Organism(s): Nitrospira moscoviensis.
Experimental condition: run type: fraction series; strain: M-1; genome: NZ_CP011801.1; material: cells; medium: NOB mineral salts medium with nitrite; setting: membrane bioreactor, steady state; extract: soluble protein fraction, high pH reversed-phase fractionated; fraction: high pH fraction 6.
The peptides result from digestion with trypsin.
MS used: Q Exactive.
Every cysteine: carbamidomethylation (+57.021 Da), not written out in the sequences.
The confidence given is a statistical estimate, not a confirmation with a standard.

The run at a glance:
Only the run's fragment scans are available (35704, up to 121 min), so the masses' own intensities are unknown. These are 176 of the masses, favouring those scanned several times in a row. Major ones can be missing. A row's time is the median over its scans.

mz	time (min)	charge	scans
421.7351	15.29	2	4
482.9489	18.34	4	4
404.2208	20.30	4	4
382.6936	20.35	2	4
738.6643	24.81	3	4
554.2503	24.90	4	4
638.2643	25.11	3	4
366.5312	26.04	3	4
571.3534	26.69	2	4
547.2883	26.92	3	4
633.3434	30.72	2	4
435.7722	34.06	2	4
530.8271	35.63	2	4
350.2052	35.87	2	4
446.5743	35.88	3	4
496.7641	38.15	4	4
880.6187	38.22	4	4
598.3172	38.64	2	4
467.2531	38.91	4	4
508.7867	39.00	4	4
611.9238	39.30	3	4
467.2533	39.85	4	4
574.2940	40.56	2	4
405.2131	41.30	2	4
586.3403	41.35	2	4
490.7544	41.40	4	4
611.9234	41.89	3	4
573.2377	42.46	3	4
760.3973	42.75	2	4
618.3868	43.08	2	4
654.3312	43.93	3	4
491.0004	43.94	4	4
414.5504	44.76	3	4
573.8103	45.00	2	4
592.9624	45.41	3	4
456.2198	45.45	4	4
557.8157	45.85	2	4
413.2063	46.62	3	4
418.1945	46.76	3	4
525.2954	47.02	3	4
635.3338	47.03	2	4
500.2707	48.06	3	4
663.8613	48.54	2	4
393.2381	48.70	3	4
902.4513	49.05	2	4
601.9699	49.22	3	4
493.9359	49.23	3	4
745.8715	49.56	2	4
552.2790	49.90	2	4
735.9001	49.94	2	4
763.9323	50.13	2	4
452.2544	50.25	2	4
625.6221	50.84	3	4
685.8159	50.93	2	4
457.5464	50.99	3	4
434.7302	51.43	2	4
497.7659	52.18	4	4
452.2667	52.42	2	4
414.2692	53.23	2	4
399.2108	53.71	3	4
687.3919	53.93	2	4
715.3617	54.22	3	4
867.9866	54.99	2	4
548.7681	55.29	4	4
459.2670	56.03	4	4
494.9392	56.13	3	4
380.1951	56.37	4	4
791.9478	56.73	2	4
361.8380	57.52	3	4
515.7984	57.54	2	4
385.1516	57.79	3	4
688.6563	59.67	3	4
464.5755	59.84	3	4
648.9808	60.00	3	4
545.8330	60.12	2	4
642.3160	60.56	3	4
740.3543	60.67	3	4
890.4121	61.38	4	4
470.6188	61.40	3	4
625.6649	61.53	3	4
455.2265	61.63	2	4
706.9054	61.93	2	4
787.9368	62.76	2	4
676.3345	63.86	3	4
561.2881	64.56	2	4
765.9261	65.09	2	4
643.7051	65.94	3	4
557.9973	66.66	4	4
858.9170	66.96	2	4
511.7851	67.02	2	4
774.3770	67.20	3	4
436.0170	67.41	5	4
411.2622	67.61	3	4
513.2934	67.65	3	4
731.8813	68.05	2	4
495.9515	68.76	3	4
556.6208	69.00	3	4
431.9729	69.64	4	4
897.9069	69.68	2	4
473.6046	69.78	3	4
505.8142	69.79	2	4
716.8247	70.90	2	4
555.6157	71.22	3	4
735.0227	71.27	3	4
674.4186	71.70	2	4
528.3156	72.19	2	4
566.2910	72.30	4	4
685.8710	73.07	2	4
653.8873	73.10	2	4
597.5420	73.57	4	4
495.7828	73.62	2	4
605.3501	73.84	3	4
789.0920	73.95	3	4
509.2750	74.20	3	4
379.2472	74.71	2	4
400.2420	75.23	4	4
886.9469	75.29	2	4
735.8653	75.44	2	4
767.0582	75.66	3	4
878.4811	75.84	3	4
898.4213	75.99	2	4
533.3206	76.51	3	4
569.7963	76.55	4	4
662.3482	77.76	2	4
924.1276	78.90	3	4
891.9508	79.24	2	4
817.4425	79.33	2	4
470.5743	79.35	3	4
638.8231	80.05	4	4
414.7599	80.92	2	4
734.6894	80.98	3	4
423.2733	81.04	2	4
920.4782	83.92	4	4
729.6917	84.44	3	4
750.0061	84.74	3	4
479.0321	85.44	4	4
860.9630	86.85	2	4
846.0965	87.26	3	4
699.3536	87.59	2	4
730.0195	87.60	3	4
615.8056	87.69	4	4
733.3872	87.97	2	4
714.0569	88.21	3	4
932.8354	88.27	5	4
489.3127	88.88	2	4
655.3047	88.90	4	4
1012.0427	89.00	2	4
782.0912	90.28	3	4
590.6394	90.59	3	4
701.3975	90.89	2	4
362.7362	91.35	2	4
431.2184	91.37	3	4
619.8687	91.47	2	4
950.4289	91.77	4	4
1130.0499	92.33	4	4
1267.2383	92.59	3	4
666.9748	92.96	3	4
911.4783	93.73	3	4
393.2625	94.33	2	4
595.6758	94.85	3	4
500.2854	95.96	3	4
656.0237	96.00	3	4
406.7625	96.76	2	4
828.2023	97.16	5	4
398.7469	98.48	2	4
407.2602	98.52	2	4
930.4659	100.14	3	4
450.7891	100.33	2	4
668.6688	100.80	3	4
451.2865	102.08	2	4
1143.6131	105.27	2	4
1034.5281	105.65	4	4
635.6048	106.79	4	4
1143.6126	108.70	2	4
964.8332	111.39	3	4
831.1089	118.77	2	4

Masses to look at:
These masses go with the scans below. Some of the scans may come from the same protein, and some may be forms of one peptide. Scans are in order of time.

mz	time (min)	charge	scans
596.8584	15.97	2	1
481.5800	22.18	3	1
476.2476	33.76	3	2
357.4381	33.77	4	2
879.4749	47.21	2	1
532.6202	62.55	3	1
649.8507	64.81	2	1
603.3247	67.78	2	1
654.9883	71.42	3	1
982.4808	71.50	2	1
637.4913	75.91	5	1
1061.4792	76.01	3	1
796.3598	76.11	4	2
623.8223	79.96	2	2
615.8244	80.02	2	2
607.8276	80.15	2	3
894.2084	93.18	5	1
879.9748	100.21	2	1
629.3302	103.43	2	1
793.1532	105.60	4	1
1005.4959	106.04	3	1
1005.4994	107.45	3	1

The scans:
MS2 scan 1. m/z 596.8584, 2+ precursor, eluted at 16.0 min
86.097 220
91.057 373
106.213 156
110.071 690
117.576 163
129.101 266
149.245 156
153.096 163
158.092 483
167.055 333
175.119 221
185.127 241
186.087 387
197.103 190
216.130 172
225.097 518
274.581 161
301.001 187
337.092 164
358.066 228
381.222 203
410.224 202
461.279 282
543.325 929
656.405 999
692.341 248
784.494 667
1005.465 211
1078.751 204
What it could be: {"LASHKLPVATR": "99%"}
Protein: Large ribosomal subunit protein uL16 (rplP, A0A0K2G9J2)
Assigned peaks: {"immonium L/I": 86.097, "immonium H": 110.071, "y1-NH3": 158.092, "y1": 175.119, "b2": 185.127, "int. SH-CO": 197.103, "int. SH": 225.097, "y8++": 461.279, "y5": 543.325, "y6": 656.405, "y7": 784.494}

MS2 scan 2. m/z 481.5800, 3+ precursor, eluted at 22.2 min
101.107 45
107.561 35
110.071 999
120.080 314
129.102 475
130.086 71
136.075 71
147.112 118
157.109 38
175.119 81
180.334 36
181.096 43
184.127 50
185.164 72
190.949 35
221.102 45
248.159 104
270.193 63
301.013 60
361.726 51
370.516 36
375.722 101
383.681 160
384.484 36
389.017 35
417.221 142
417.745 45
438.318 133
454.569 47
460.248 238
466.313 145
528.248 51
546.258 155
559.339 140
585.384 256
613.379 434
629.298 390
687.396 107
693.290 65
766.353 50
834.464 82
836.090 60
What it could be: {"RIPVFHM(+15.99)EAGNR": "99%"}
Protein: UDP-N-acetylglucosamine 2-epimerase (NITMOv2_3487, A0A0K2GG94)
Assigned peaks: {"immonium H": 110.071, "immonium F": 120.080, "y1-H2O": 157.109, "y1": 175.119, "b3++": 184.127, "b2": 270.193, "b6++": 375.722, "y4": 417.221, "a4": 438.318, "prec-CH4SO+++": 460.248, "b4": 466.313, "y5-H2O": 528.248, "y5": 546.258, "a5": 585.384, "b5": 613.379, "y6-CH4SO": 629.298, "y6": 693.290, "y7-CH4SO": 766.353}

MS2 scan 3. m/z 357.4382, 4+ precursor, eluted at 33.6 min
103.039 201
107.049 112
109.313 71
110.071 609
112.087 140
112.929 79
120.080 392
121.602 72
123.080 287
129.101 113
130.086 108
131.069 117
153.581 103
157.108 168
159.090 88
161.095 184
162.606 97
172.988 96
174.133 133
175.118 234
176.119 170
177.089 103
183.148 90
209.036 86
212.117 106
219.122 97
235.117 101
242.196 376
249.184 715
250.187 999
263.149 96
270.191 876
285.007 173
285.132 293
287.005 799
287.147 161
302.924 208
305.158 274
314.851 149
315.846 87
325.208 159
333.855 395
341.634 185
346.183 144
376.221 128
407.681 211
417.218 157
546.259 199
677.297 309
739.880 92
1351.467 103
Relative to scan 2, this peptide measures about 15.99 Da lighter. Shared peaks include scan 2's b2, y1, y4 and y5. Shifted by that mass: scan 2's y6 to 677.297.
What it could be: {"RIPVFHMEAGNR": "99%"}
Protein: UDP-N-acetylglucosamine 2-epimerase (NITMOv2_3487, A0A0K2GG94)
Assigned peaks: {"immonium H": 110.071, "immonium R-NH3": 112.087, "immonium F": 120.080, "y1-H2O": 157.108, "y1": 175.118, "a2": 242.196, "b2": 270.191, "y3": 346.183, "y7++": 407.681, "y4": 417.218, "y5": 546.259, "y6": 677.297}

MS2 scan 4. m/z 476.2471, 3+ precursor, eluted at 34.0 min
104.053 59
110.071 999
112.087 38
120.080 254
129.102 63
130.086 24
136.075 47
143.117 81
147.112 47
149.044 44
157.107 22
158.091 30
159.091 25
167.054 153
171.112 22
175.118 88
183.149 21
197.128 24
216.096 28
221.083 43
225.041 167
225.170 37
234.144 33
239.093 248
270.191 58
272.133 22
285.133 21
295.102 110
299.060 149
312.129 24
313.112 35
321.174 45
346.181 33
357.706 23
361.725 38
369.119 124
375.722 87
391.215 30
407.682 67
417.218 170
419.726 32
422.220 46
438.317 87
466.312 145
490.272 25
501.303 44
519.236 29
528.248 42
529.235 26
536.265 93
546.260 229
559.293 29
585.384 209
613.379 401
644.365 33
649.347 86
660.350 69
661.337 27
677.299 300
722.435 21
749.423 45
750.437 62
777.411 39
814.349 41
Same neutral mass as scan 3, in a different charge state and at about the same time. Shared peaks include scan 3's b2, y1, y3, y4, y5, y6 and y7++.
What it could be: {"RIPVFHMEAGNR": "99%"}
Protein: UDP-N-acetylglucosamine 2-epimerase (NITMOv2_3487, A0A0K2GG94)
Assigned peaks: {"immonium M": 104.053, "immonium H": 110.071, "immonium R-NH3": 112.087, "immonium F": 120.080, "y1-H2O": 157.107, "y1-NH3": 158.091, "y1": 175.118, "int. PV": 197.128, "b2": 270.191, "y2-NH3": 272.133, "int. FH": 285.133, "y3": 346.181, "b6++": 375.722, "y7++": 407.682, "y4": 417.218, "a4": 438.317, "b4": 466.312, "y5-H2O": 528.248, "y5-NH3": 529.235, "y5": 546.260, "a5": 585.384, "b5": 613.379, "y6": 677.299, "b6": 750.437}

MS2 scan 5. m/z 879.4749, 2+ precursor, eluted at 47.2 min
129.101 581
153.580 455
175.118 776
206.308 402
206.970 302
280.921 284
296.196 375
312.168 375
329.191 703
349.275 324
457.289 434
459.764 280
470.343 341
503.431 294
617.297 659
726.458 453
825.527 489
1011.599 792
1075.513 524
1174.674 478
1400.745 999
What it could be: {"GKGNPEYWVAVVKPGR isolated at M+1": "98%"}
Protein: Large ribosomal subunit protein uL16 (rplP, A0A0K2G9J2)
Assigned peaks: {"y1": 175.118, "y3-NH3": 312.168, "y3": 329.191, "y4": 457.289, "y7": 726.458, "y8": 825.527, "y9": 1011.599, "y10": 1174.674, "y12": 1400.745}

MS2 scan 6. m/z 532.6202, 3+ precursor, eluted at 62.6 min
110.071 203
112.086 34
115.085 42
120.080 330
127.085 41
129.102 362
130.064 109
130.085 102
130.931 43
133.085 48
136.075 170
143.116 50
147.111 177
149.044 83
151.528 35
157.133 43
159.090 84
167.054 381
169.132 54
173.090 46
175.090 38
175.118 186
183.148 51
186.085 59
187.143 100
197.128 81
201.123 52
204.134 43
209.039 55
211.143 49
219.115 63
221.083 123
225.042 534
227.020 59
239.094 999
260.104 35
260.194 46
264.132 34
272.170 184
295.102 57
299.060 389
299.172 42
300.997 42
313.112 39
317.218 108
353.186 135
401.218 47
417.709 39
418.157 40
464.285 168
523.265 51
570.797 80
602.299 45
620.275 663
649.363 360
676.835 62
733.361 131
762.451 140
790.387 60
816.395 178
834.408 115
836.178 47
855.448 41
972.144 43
What it could be: {"AYRGGDITLGQFGLK": "99%"}
Protein: Large ribosomal subunit protein uL16 (rplP, A0A0K2G9J2)
Assigned peaks: {"immonium R-NH3": 112.086, "immonium F": 120.080, "y1-H2O": 129.102, "y1-NH3": 130.085, "immonium Y": 136.075, "y1": 147.111, "y2": 260.194, "int. LGQ": 299.172, "y3": 317.218, "b8++": 417.709, "y4": 464.285, "b6": 620.275, "y6": 649.363, "b7": 733.361, "y7": 762.451, "b8-H2O": 816.395, "b8": 834.408}

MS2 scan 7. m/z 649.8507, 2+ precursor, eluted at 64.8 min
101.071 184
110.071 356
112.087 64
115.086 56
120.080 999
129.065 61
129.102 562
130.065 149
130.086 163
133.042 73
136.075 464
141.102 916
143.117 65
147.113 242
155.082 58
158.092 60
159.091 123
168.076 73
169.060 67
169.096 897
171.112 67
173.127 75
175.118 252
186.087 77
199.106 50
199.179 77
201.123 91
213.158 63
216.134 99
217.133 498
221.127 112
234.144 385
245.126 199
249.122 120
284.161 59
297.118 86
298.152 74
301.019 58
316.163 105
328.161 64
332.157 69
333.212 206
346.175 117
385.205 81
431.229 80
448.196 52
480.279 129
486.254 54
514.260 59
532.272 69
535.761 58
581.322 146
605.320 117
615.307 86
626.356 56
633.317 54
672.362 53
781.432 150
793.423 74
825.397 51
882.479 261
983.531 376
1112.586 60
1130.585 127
What it could be: {"APFTTSLTFVSK": "99%"}
Protein: Urease subunit alpha (ureC, A0A0K2G9Q9)
Assigned peaks: {"immonium F": 120.080, "y1-H2O": 129.102, "y1-NH3": 130.086, "a2": 141.102, "y1": 147.113, "b2": 169.096, "int. SL-CO": 173.127, "int. SL": 201.123, "y2-H2O": 216.134, "int. PF-CO": 217.133, "int. FT-CO": 221.127, "y2": 234.144, "int. PF": 245.126, "int. FT": 249.122, "b3-H2O": 298.152, "b3": 316.163, "int. PFT-H2O": 328.161, "y3": 333.212, "int. PFT": 346.175, "y4": 480.279, "y5": 581.322, "y11-H2O++": 605.320, "y7": 781.432, "y8": 882.479, "y9": 983.531, "y10-H2O": 1112.586, "y10": 1130.585}

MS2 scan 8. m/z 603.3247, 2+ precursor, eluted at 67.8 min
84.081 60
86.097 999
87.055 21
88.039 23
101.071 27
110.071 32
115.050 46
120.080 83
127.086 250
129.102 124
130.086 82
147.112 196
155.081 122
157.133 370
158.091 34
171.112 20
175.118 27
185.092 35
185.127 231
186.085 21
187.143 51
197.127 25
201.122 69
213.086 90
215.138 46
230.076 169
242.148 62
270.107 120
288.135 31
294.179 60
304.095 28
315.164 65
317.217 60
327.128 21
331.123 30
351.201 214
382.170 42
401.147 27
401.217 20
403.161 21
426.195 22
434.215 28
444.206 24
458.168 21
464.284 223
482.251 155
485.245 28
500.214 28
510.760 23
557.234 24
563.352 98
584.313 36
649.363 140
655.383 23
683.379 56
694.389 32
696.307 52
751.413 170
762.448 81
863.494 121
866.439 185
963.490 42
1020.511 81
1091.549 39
Relative to scan 6, this peptide measures about 390.20 Da lighter. The peaks in common include that scan's y1, y3, y4, y6 and y7. Shifted by that mass: that scan's b6 to 230.076 (b3 here), b8 to 444.206 (b5 here).
What it could be: {"GGDITLGQFGLK": "98%"}
Protein: Large ribosomal subunit protein uL16 (rplP, A0A0K2G9J2)
Assigned peaks: {"immonium K-NH3": 84.081, "immonium L/I": 86.097, "a2": 87.055, "immonium D": 88.039, "immonium Q": 101.071, "b2": 115.050, "immonium F": 120.080, "y1-H2O": 129.102, "y1-NH3": 130.086, "y1": 147.112, "b3": 230.076, "y3": 317.217, "b5-H2O": 426.195, "b5": 444.206, "y4": 464.284, "y6": 649.363, "y7": 762.448, "y8": 863.494}
Looks chimeric with: LAGPDGMVIGFK, charge 2, m/z 602.82; its peaks: b2 185.127, b3 242.148, y2 294.179, y3 351.201, y5 563.352, y6 694.389, y7 751.413, y8 866.439, y9 963.490, y10 1020.511, y11 1091.549

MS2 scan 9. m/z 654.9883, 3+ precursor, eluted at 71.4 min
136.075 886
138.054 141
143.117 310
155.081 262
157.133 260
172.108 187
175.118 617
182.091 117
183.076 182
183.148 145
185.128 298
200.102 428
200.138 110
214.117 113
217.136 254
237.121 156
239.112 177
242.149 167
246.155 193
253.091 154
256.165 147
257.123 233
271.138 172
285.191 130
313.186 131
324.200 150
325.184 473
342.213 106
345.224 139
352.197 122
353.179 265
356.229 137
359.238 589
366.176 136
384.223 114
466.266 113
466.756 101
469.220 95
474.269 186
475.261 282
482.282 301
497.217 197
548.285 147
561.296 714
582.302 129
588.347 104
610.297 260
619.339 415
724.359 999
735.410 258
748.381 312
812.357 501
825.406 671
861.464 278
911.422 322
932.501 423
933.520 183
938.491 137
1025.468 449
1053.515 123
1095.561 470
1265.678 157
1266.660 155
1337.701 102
What it could be: {"MIDHLSDVNLTYSDLAR": "99%"}
Protein: UDP-N-acetylglucosamine 2-epimerase (NITMOv2_3487, A0A0K2GG94)
Assigned peaks: {"immonium Y": 136.075, "int. LA-CO": 157.133, "y1": 175.118, "int. LA": 185.128, "int. VN": 214.117, "a2": 217.136, "y2": 246.155, "int. DH": 253.091, "y3-NH3": 342.213, "y3": 359.238, "int. IDH": 366.176, "a4": 469.220, "y4": 474.269, "b4": 497.217, "y5": 561.296, "a5": 582.302, "b5": 610.297, "y6": 724.359, "b7": 812.357, "y7": 825.406, "b8": 911.422, "y8": 938.491, "b9": 1025.468}
Looks chimeric with: QAGILAAAGIYALEHHVAR, charge 3, m/z 654.36; its peaks: b2 200.102, b3 257.123, y3 345.224, y4 482.282, y5 619.339, y6 748.381, y7 861.464, y8 932.501, y9 1095.561

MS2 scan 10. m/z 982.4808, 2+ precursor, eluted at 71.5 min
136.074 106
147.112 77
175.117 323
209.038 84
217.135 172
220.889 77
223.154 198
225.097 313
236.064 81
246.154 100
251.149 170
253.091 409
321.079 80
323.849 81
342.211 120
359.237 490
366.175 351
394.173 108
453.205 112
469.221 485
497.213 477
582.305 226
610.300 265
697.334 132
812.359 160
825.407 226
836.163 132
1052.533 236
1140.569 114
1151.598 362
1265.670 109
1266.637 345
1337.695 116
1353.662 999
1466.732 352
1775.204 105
What it could be: {"MIDHLSDVNLTYSDLAR isolated at M+1": "99%"}
Protein: UDP-N-acetylglucosamine 2-epimerase (NITMOv2_3487, A0A0K2GG94)
Assigned peaks: {"immonium Y": 136.074, "y1": 175.117, "a2": 217.135, "int. HL-CO": 223.154, "int. DH-CO": 225.097, "y2": 246.154, "int. HL": 251.149, "int. DH": 253.091, "y3-NH3": 342.211, "y3": 359.237, "int. IDH": 366.175, "int. DHLS": 453.205, "a4": 469.221, "b4": 497.213, "a5": 582.305, "b5": 610.300, "b6": 697.334, "b7": 812.359, "y7": 825.407, "y9": 1052.533, "y10": 1151.598, "y11": 1266.637, "y12": 1353.662, "y13": 1466.732}

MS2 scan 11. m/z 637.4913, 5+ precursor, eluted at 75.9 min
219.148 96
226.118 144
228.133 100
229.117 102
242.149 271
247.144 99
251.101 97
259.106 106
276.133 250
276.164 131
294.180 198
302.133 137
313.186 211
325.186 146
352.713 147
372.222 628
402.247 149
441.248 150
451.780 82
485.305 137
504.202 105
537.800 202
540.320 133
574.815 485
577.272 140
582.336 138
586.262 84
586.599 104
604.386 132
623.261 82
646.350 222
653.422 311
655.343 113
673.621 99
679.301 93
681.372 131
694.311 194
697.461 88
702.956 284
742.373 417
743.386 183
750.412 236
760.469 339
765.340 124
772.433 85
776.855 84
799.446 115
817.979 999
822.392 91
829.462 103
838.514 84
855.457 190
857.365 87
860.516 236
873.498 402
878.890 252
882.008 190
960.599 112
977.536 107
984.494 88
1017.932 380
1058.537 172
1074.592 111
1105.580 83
What it could be: {"LDQHTDHCLVHTGQNYDYELSDVFFK isolated at M+2": "90%"}
Protein: UDP-N-acetylglucosamine 2-epimerase (NITMOv2_3487, A0A0K2GG94)
Assigned peaks: {"b2": 229.117, "y2": 294.180, "y3": 441.248, "b8++": 504.202, "y4": 540.320, "b5-H2O": 577.272, "b15+++": 586.262, "b15+++ M+1": 586.599, "y5": 655.343, "y6": 742.373, "y7": 855.457, "b15++": 878.890, "y8": 984.494, "b17++": 1017.932}

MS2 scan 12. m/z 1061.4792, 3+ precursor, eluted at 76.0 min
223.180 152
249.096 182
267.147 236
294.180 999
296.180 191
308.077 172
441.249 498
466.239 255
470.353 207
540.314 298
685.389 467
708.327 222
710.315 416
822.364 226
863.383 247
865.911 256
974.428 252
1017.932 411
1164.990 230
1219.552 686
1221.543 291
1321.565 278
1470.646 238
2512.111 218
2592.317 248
What it could be: {"LDQHTDHCLVHTGQNYDYELSDVFFK isolated at M+1": "60%", "something else": "40%"}
Protein: UDP-N-acetylglucosamine 2-epimerase (NITMOv2_3487, A0A0K2GG94), if the peptide is right
Assigned peaks: {"y2": 294.180, "y3": 441.249, "y4": 540.314, "b6": 710.315, "b17++": 1017.932, "b10": 1219.552, "b22++": 1321.565}

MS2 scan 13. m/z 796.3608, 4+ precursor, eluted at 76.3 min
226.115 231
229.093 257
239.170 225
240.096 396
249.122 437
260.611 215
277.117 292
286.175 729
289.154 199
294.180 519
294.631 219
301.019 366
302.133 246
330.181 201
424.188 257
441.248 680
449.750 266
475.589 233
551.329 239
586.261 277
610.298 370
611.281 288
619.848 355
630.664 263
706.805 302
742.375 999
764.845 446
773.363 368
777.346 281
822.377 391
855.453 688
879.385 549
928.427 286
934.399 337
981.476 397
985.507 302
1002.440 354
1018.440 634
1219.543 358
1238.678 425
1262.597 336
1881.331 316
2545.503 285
What it could be: {"LDQHTDHCLVHTGQN(+0.98)YDYELSDVFFK": "50%", "LDQHTDHCLVHTGQNYDYELSDVFFK isolated at M+1": "25%", "LDQHTDHCLVHTGQ(+0.98)NYDYELSDVFFK": "10%"}
The extra dalton could be deamidation or an isotope peak.
Protein: UDP-N-acetylglucosamine 2-epimerase (NITMOv2_3487, A0A0K2GG94)
Assigned peaks, taking the likeliest candidate: {"y2": 294.180, "int. SDV": 302.133, "b7++": 424.188, "y3": 441.248, "y6": 742.375, "y7": 855.453, "b15++": 879.385, "b17++": 1018.440, "b10": 1219.543, "y10": 1262.597}

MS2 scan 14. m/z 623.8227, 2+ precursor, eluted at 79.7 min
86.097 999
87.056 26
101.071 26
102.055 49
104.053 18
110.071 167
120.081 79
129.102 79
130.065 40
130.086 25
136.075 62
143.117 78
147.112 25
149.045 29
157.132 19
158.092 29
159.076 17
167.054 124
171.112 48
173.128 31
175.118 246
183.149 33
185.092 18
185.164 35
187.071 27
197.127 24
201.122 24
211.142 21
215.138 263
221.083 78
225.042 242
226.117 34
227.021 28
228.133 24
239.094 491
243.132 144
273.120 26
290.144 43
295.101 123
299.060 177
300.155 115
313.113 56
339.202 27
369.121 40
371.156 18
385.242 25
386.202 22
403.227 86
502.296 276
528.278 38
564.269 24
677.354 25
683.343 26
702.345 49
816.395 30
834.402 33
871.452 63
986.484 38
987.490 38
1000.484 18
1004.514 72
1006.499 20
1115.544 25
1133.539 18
What it could be: {"IEGLNW(+31.99)VLDR": "90%"}
Protein: Uncharacterized protein (NITMOv2_0252, A0A0K2G6U1)
Assigned peaks: {"immonium L/I": 86.097, "immonium N": 87.056, "immonium E": 102.055, "int. GL-CO": 143.117, "y1-NH3": 158.092, "int. EG-CO": 159.076, "int. GL": 171.112, "y1": 175.118, "int. EG": 187.071, "a2": 215.138, "int. LN": 228.133, "b2": 243.132, "y2-NH3": 273.120, "y2": 290.144, "b3": 300.155, "y3-NH3": 386.202, "y3": 403.227, "y4": 502.296, "y5-H2O": 702.345, "y6-H2O": 816.395, "y6": 834.402, "y8-NH3": 987.490, "y8": 1004.514, "y9-H2O": 1115.544, "y9": 1133.539}

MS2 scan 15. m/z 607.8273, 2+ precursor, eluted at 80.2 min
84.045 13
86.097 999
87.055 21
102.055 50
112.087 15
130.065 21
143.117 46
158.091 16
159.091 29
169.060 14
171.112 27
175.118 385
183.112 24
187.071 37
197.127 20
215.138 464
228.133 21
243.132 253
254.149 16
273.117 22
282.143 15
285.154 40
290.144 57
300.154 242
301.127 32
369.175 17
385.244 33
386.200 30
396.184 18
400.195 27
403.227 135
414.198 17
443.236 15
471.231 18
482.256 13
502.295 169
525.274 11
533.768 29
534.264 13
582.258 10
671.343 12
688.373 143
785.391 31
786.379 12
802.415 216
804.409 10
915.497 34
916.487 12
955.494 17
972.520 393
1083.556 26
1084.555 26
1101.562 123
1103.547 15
Compared with scan 14, this peptide measures about 31.99 Da lighter. The peaks in common include scan 14's b2, b3, y1, y2, y3 and y4. Moved by the same mass: that scan's y6 to 802.415, y8 to 972.520, y9 to 1101.562.
What it could be: {"IEGLNWVLDR": "99%"}
Protein: Uncharacterized protein (NITMOv2_0252, A0A0K2G6U1)
Assigned peaks: {"immonium E-H2O": 84.045, "immonium L/I": 86.097, "immonium N": 87.055, "immonium E": 102.055, "immonium R-NH3": 112.087, "int. GL-CO": 143.117, "y1-NH3": 158.091, "immonium W": 159.091, "int. EG-H2O": 169.060, "int. GL": 171.112, "y1": 175.118, "int. EG": 187.071, "a2": 215.138, "int. LN": 228.133, "b2": 243.132, "y2-NH3": 273.117, "b3-H2O": 282.143, "int. GLN": 285.154, "y2": 290.144, "b3": 300.154, "int. NW": 301.127, "y3-NH3": 386.200, "int. NWV": 400.195, "y3": 403.227, "int. EGLN": 414.198, "int. GLNW": 471.231, "y4": 502.295, "y5-NH3": 671.343, "y5": 688.373, "y6-NH3": 785.391, "y6": 802.415, "y7": 915.497, "y8-NH3": 955.494, "y8": 972.520, "y9-H2O": 1083.556, "y9-H2O M+1": 1084.555, "y9": 1101.562}

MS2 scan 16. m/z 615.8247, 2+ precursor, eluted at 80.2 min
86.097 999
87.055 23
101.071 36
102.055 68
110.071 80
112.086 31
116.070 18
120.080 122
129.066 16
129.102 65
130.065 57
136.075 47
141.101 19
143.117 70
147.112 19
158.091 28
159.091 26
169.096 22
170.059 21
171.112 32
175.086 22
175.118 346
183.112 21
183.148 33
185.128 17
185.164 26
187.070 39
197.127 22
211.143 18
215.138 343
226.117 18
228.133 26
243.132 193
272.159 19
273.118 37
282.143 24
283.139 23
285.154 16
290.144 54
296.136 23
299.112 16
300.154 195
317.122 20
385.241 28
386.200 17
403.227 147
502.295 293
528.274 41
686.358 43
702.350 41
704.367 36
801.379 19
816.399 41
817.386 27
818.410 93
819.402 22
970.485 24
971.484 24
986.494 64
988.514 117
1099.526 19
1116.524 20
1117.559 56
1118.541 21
Compared with scan 15, this peptide measures about 15.99 Da heavier. The peaks in common include that scan's b2, b3, y1, y2, y3 and y4. Moved by the same mass: that scan's y5 to 704.367, y6 to 818.410, y8 to 988.514, y9 to 1117.559.
What it could be: {"IEGLNW(+15.99)VLDR": "90%"}
Protein: Uncharacterized protein (NITMOv2_0252, A0A0K2G6U1)
Assigned peaks: {"immonium L/I": 86.097, "immonium N": 87.055, "immonium E": 102.055, "immonium R-NH3": 112.086, "int. GL-CO": 143.117, "y1-NH3": 158.091, "immonium W": 159.091, "int. GL": 171.112, "y1": 175.118, "int. EG": 187.070, "a2": 215.138, "int. LN": 228.133, "b2": 243.132, "a3": 272.159, "y2-NH3": 273.118, "b3-H2O": 282.143, "int. GLN": 285.154, "y2": 290.144, "b3": 300.154, "int. NW(+15.99)": 317.122, "y3-NH3": 386.200, "y3": 403.227, "y4": 502.295, "y5-H2O": 686.358, "y5": 704.367, "y6-NH3": 801.379, "y6": 818.410, "y8-NH3": 971.484, "y8": 988.514, "y9": 1117.559}

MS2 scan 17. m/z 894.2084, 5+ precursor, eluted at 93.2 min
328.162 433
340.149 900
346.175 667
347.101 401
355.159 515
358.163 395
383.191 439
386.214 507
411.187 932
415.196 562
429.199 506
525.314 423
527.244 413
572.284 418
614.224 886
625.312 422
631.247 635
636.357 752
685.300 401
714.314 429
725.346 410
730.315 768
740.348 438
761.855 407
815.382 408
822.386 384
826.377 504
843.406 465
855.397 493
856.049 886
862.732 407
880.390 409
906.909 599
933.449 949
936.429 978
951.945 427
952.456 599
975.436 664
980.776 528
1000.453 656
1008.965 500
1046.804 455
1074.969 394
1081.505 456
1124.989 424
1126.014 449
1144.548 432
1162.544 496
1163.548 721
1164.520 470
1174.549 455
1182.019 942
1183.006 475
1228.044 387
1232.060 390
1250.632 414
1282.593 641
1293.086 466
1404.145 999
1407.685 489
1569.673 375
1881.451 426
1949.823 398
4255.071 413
What it could be: {"VCGEANVLPSSTNPTMPFTVNTMDEHLDMLMVCHHLNPR isolated at M+2": "80%", "VCGEANVLPSSTN(+0.98)PTMPFTVNTMDEHLDMLMVCHHLNPR isolated at M+1": "10%"}
The extra dalton could be deamidation or an isotope peak.
Protein: Urease subunit alpha (ureC, A0A0K2G9Q9)
Assigned peaks, taking the likeliest candidate: {"int. PFT": 346.175, "int. CGE": 347.101, "y3": 386.214, "b6-NH3": 614.224, "b6": 631.247, "y5": 636.357, "b7": 730.315, "y12++": 761.855, "b8-NH3": 826.377, "b8": 843.406, "y7": 933.449, "y23+++": 936.429, "y16-NH3++": 1000.453, "y16++": 1008.965, "y18++": 1124.989, "y9": 1163.548, "y19++": 1182.019, "y23++": 1404.145, "y11": 1407.685}

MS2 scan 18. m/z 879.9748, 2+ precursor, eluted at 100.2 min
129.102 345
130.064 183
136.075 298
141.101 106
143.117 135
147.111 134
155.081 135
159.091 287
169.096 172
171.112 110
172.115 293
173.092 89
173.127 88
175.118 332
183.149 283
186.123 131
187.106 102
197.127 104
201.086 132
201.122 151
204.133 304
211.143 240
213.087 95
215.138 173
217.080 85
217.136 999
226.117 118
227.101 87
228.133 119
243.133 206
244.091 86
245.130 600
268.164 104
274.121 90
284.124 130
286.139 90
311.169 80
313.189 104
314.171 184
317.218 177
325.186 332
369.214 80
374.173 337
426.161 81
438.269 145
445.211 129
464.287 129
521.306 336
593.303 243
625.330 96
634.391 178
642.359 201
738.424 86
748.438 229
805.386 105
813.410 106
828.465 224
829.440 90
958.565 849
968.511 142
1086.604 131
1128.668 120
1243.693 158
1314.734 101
What it could be: {"MLEAADGLPINLGFLGK": "99%"}
Protein: Urease subunit alpha (ureC, A0A0K2G9Q9)
Assigned peaks: {"y1-H2O": 129.102, "y1": 147.111, "y2-H2O": 186.123, "y2-NH3": 187.106, "y2": 204.133, "a2": 217.136, "int. ADG": 244.091, "b2": 245.130, "int. GLP": 268.164, "int. DGL": 286.139, "int. LEA": 314.171, "y3": 317.218, "int. PIN": 325.186, "b3": 374.173, "int. LPIN": 438.269, "b4": 445.211, "y4": 464.287, "y5": 521.306, "y6": 634.391, "int. PINLGF": 642.359, "y7": 748.438, "y9": 958.565, "y11": 1128.668, "y12": 1243.693, "y13": 1314.734}

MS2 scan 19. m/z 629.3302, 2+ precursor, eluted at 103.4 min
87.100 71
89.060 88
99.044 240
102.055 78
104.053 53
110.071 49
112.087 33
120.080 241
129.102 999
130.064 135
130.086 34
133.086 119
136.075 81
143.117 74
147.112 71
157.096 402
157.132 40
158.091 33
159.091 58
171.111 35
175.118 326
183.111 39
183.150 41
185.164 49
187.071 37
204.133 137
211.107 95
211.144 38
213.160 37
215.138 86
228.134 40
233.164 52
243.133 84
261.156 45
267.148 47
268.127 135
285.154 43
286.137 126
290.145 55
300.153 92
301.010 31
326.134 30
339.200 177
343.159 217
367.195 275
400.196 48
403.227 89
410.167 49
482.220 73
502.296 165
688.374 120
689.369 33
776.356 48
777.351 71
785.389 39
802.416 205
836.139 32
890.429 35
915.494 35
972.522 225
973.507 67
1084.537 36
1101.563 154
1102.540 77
Compared with scan 15, the neutral mass is about 43.01 Da heavier. Recurring here: scan 15's y2, y3, y4, y5, y6, y7, y8 and y9. Shifted by that mass: that scan's b2 to 286.137, b3 to 343.159.
What it could be: {"(+43.01)-IEGLNWVLDR": "85%", "something else": "15%"}
Protein: Uncharacterized protein (NITMOv2_0252, A0A0K2G6U1)
Assigned peaks: {"immonium E": 102.055, "immonium R-NH3": 112.087, "a1": 129.102, "int. GL-CO": 143.117, "b1": 157.096, "y1-NH3": 158.091, "immonium W": 159.091, "int. GL": 171.111, "y1": 175.118, "int. VL-CO": 185.164, "int. EG": 187.071, "int. VL": 213.160, "int. LN": 228.134, "b2-H2O": 268.127, "int. GLN": 285.154, "b2": 286.137, "y2": 290.145, "int. EGL": 300.153, "b3": 343.159, "int. NWV": 400.196, "y3": 403.227, "y4": 502.296, "y5": 688.374, "y6-NH3": 785.389, "y6": 802.416, "y7": 915.494, "y8": 972.522, "y9-NH3": 1084.537, "y9": 1101.563}

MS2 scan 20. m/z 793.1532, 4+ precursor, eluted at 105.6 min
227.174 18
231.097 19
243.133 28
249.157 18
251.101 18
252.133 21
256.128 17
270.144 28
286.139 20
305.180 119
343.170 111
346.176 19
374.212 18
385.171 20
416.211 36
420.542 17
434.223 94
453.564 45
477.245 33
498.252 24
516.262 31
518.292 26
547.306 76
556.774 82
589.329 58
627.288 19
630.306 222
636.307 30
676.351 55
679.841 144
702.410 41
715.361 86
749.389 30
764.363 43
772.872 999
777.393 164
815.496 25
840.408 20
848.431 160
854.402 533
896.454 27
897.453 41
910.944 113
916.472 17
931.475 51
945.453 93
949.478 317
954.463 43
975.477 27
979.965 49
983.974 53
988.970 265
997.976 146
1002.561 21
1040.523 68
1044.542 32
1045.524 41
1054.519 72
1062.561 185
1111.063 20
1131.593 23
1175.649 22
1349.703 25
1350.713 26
What it could be: {"RADGREEALNFVADYLSSLITATEIESAK": "99%"}
Protein: Uncharacterized protein (NITMOv2_0252, A0A0K2G6U1)
Assigned peaks: {"int. LI": 227.174, "int. TE": 231.097, "int. EI": 243.133, "int. VAD": 286.139, "y3": 305.180, "b3": 343.170, "y4-H2O": 416.211, "b11+++": 420.542, "y4": 434.223, "b12+++": 453.564, "b13+++": 477.245, "y5": 547.306, "b10++": 556.774, "b11++": 630.306, "y6": 676.351, "b12++": 679.841, "b13++": 715.361, "b14-NH3++": 764.363, "b14++": 772.872, "y7": 777.393, "y8": 848.431, "b15++": 854.402, "y17-H2O++": 897.453, "b16++": 910.944, "y9-H2O": 931.475, "b17-H2O++": 945.453, "y9": 949.478, "b17++": 954.463, "b18-H2O++": 988.970, "b18++": 997.976, "y10-H2O": 1044.542, "b19++": 1054.519, "y10": 1062.561, "b20++": 1111.063, "y11": 1175.649, "y13": 1349.703, "y13 M+1": 1350.713}

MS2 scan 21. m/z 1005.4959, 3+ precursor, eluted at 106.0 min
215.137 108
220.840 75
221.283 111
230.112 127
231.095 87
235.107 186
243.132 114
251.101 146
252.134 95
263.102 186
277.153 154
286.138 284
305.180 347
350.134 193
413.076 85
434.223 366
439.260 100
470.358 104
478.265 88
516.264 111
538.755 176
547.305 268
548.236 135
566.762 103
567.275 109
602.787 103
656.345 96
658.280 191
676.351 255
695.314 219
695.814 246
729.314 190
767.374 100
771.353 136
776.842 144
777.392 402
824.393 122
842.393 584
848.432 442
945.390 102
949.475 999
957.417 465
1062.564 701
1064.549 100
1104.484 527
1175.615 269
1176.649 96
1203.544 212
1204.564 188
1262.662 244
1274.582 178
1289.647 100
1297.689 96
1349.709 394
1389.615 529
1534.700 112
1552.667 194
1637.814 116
Compared with scan 20, this peptide measures about 155.12 Da lighter. The peaks in common include that scan's y4, y5, y6, y7, y8, y9, y10 and y13. Shifted by that mass, divided by the ion's charge: that scan's b14++ to 695.314 (b13++ here), b15++ to 776.842 (b14++ here).
What it could be: {"ADGREEALN(+0.98)FVADYLSSLITATEIESAK": "99%"}
Protein: Uncharacterized protein (NITMOv2_0252, A0A0K2G6U1)
Assigned peaks: {"int. IT": 215.137, "int. TE": 231.095, "int. N(+0.98)F-CO": 235.107, "int. EI": 243.132, "int. N(+0.98)F": 263.102, "int. YL": 277.153, "int. VAD": 286.138, "y3": 305.180, "int. ADY": 350.134, "y4": 434.223, "y5": 547.305, "b6": 658.280, "y6": 676.351, "b13++": 695.314, "b13++ M+1": 695.814, "b7": 729.314, "b14++": 776.842, "y7": 777.392, "b8-H2O": 824.393, "b8": 842.393, "y8": 848.432, "y9": 949.475, "b9": 957.417, "y10": 1062.564, "b10": 1104.484, "b11": 1203.544, "y12": 1262.662, "b12": 1274.582, "y13": 1349.709, "b13": 1389.615, "b14": 1552.667}

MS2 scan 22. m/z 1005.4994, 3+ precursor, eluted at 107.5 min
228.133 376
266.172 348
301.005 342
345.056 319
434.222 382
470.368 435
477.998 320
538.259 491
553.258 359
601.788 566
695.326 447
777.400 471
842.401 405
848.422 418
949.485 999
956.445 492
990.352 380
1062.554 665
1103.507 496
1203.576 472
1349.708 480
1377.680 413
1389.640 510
What it could be: {"ADGREEALNFVADYLSSLITATEIESAK isolated at M+1": "90%"}
Protein: Uncharacterized protein (NITMOv2_0252, A0A0K2G6U1)
Assigned peaks: {"int. LN": 228.133, "y4": 434.222, "b11++": 601.788, "y7": 777.400, "b8": 842.401, "y8": 848.422, "y9": 949.485, "b9": 956.445, "y10": 1062.554, "b10": 1103.507, "y13": 1349.708}

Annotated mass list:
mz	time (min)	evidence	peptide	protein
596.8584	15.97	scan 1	LASHKLPVATR	rplP
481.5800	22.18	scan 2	RIPVFHM(+15.99)EAGNR	UDP-N-acetylglucosamine 2-epimerase (A0A0K2GG94)
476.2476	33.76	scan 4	RIPVFHMEAGNR	UDP-N-acetylglucosamine 2-epimerase (A0A0K2GG94)
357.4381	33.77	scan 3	RIPVFHMEAGNR	UDP-N-acetylglucosamine 2-epimerase (A0A0K2GG94)
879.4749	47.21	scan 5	GKGNPEYWVAVVKPGR isolated at M+1	rplP
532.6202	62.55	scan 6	AYRGGDITLGQFGLK	rplP
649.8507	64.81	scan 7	APFTTSLTFVSK	ureC
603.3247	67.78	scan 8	GGDITLGQFGLK	rplP
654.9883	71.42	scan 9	MIDHLSDVNLTYSDLAR	UDP-N-acetylglucosamine 2-epimerase (A0A0K2GG94)
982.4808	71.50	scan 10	MIDHLSDVNLTYSDLAR isolated at M+1	UDP-N-acetylglucosamine 2-epimerase (A0A0K2GG94)
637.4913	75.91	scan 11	LDQHTDHCLVHTGQNYDYELSDVFFK isolated at M+2	UDP-N-acetylglucosamine 2-epimerase (A0A0K2GG94)
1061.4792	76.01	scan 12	LDQHTDHCLVHTGQNYDYELSDVFFK isolated at M+1 (uncertain)	UDP-N-acetylglucosamine 2-epimerase (A0A0K2GG94), if the peptide is right
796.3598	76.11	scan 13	LDQHTDHCLVHTGQN(+0.98)YDYELSDVFFK (uncertain)	UDP-N-acetylglucosamine 2-epimerase (A0A0K2GG94)
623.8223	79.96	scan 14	IEGLNW(+31.99)VLDR	Uncharacterized protein (A0A0K2G6U1)
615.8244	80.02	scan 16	IEGLNW(+15.99)VLDR	Uncharacterized protein (A0A0K2G6U1)
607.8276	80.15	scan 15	IEGLNWVLDR	Uncharacterized protein (A0A0K2G6U1)
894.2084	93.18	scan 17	VCGEANVLPSSTNPTMPFTVNTMDEHLDMLMVCHHLNPR isolated at M+2 (uncertain)	ureC
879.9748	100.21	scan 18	MLEAADGLPINLGFLGK	ureC
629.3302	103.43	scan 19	(+43.01)-IEGLNWVLDR	Uncharacterized protein (A0A0K2G6U1)
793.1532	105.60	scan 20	RADGREEALNFVADYLSSLITATEIESAK	Uncharacterized protein (A0A0K2G6U1)
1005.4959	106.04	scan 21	ADGREEALN(+0.98)FVADYLSSLITATEIESAK	Uncharacterized protein (A0A0K2G6U1)
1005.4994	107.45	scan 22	ADGREEALNFVADYLSSLITATEIESAK isolated at M+1	Uncharacterized protein (A0A0K2G6U1)

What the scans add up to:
- Scans 1, 5, 6 and 8: 4 peptides of Large ribosomal subunit protein uL16 (rplP, A0A0K2G9J2). These scans cover residues 21-35, 86-101 and 120-130 of its 144 residues.
- Scans 2, 3, 4, 9, 10, 11 and 13: 3 peptides of UDP-N-acetylglucosamine 2-epimerase (NITMOv2_3487, A0A0K2GG94). These scans cover residues 27-52, 112-123 and 137-153 of its 376 residues. Scan 12 may belong here too.
- Scans 7, 17 and 18: 3 peptides of Urease subunit alpha (ureC, A0A0K2G9Q9). These scans cover residues 183-199, 290-328 and 491-502 of its 575 residues.
- Scans 14, 15, 16, 19, 20, 21 and 22: 3 peptides of Uncharacterized protein (NITMOv2_0252, A0A0K2G6U1). These scans cover residues 41-50 and 91-119 of its 122 residues.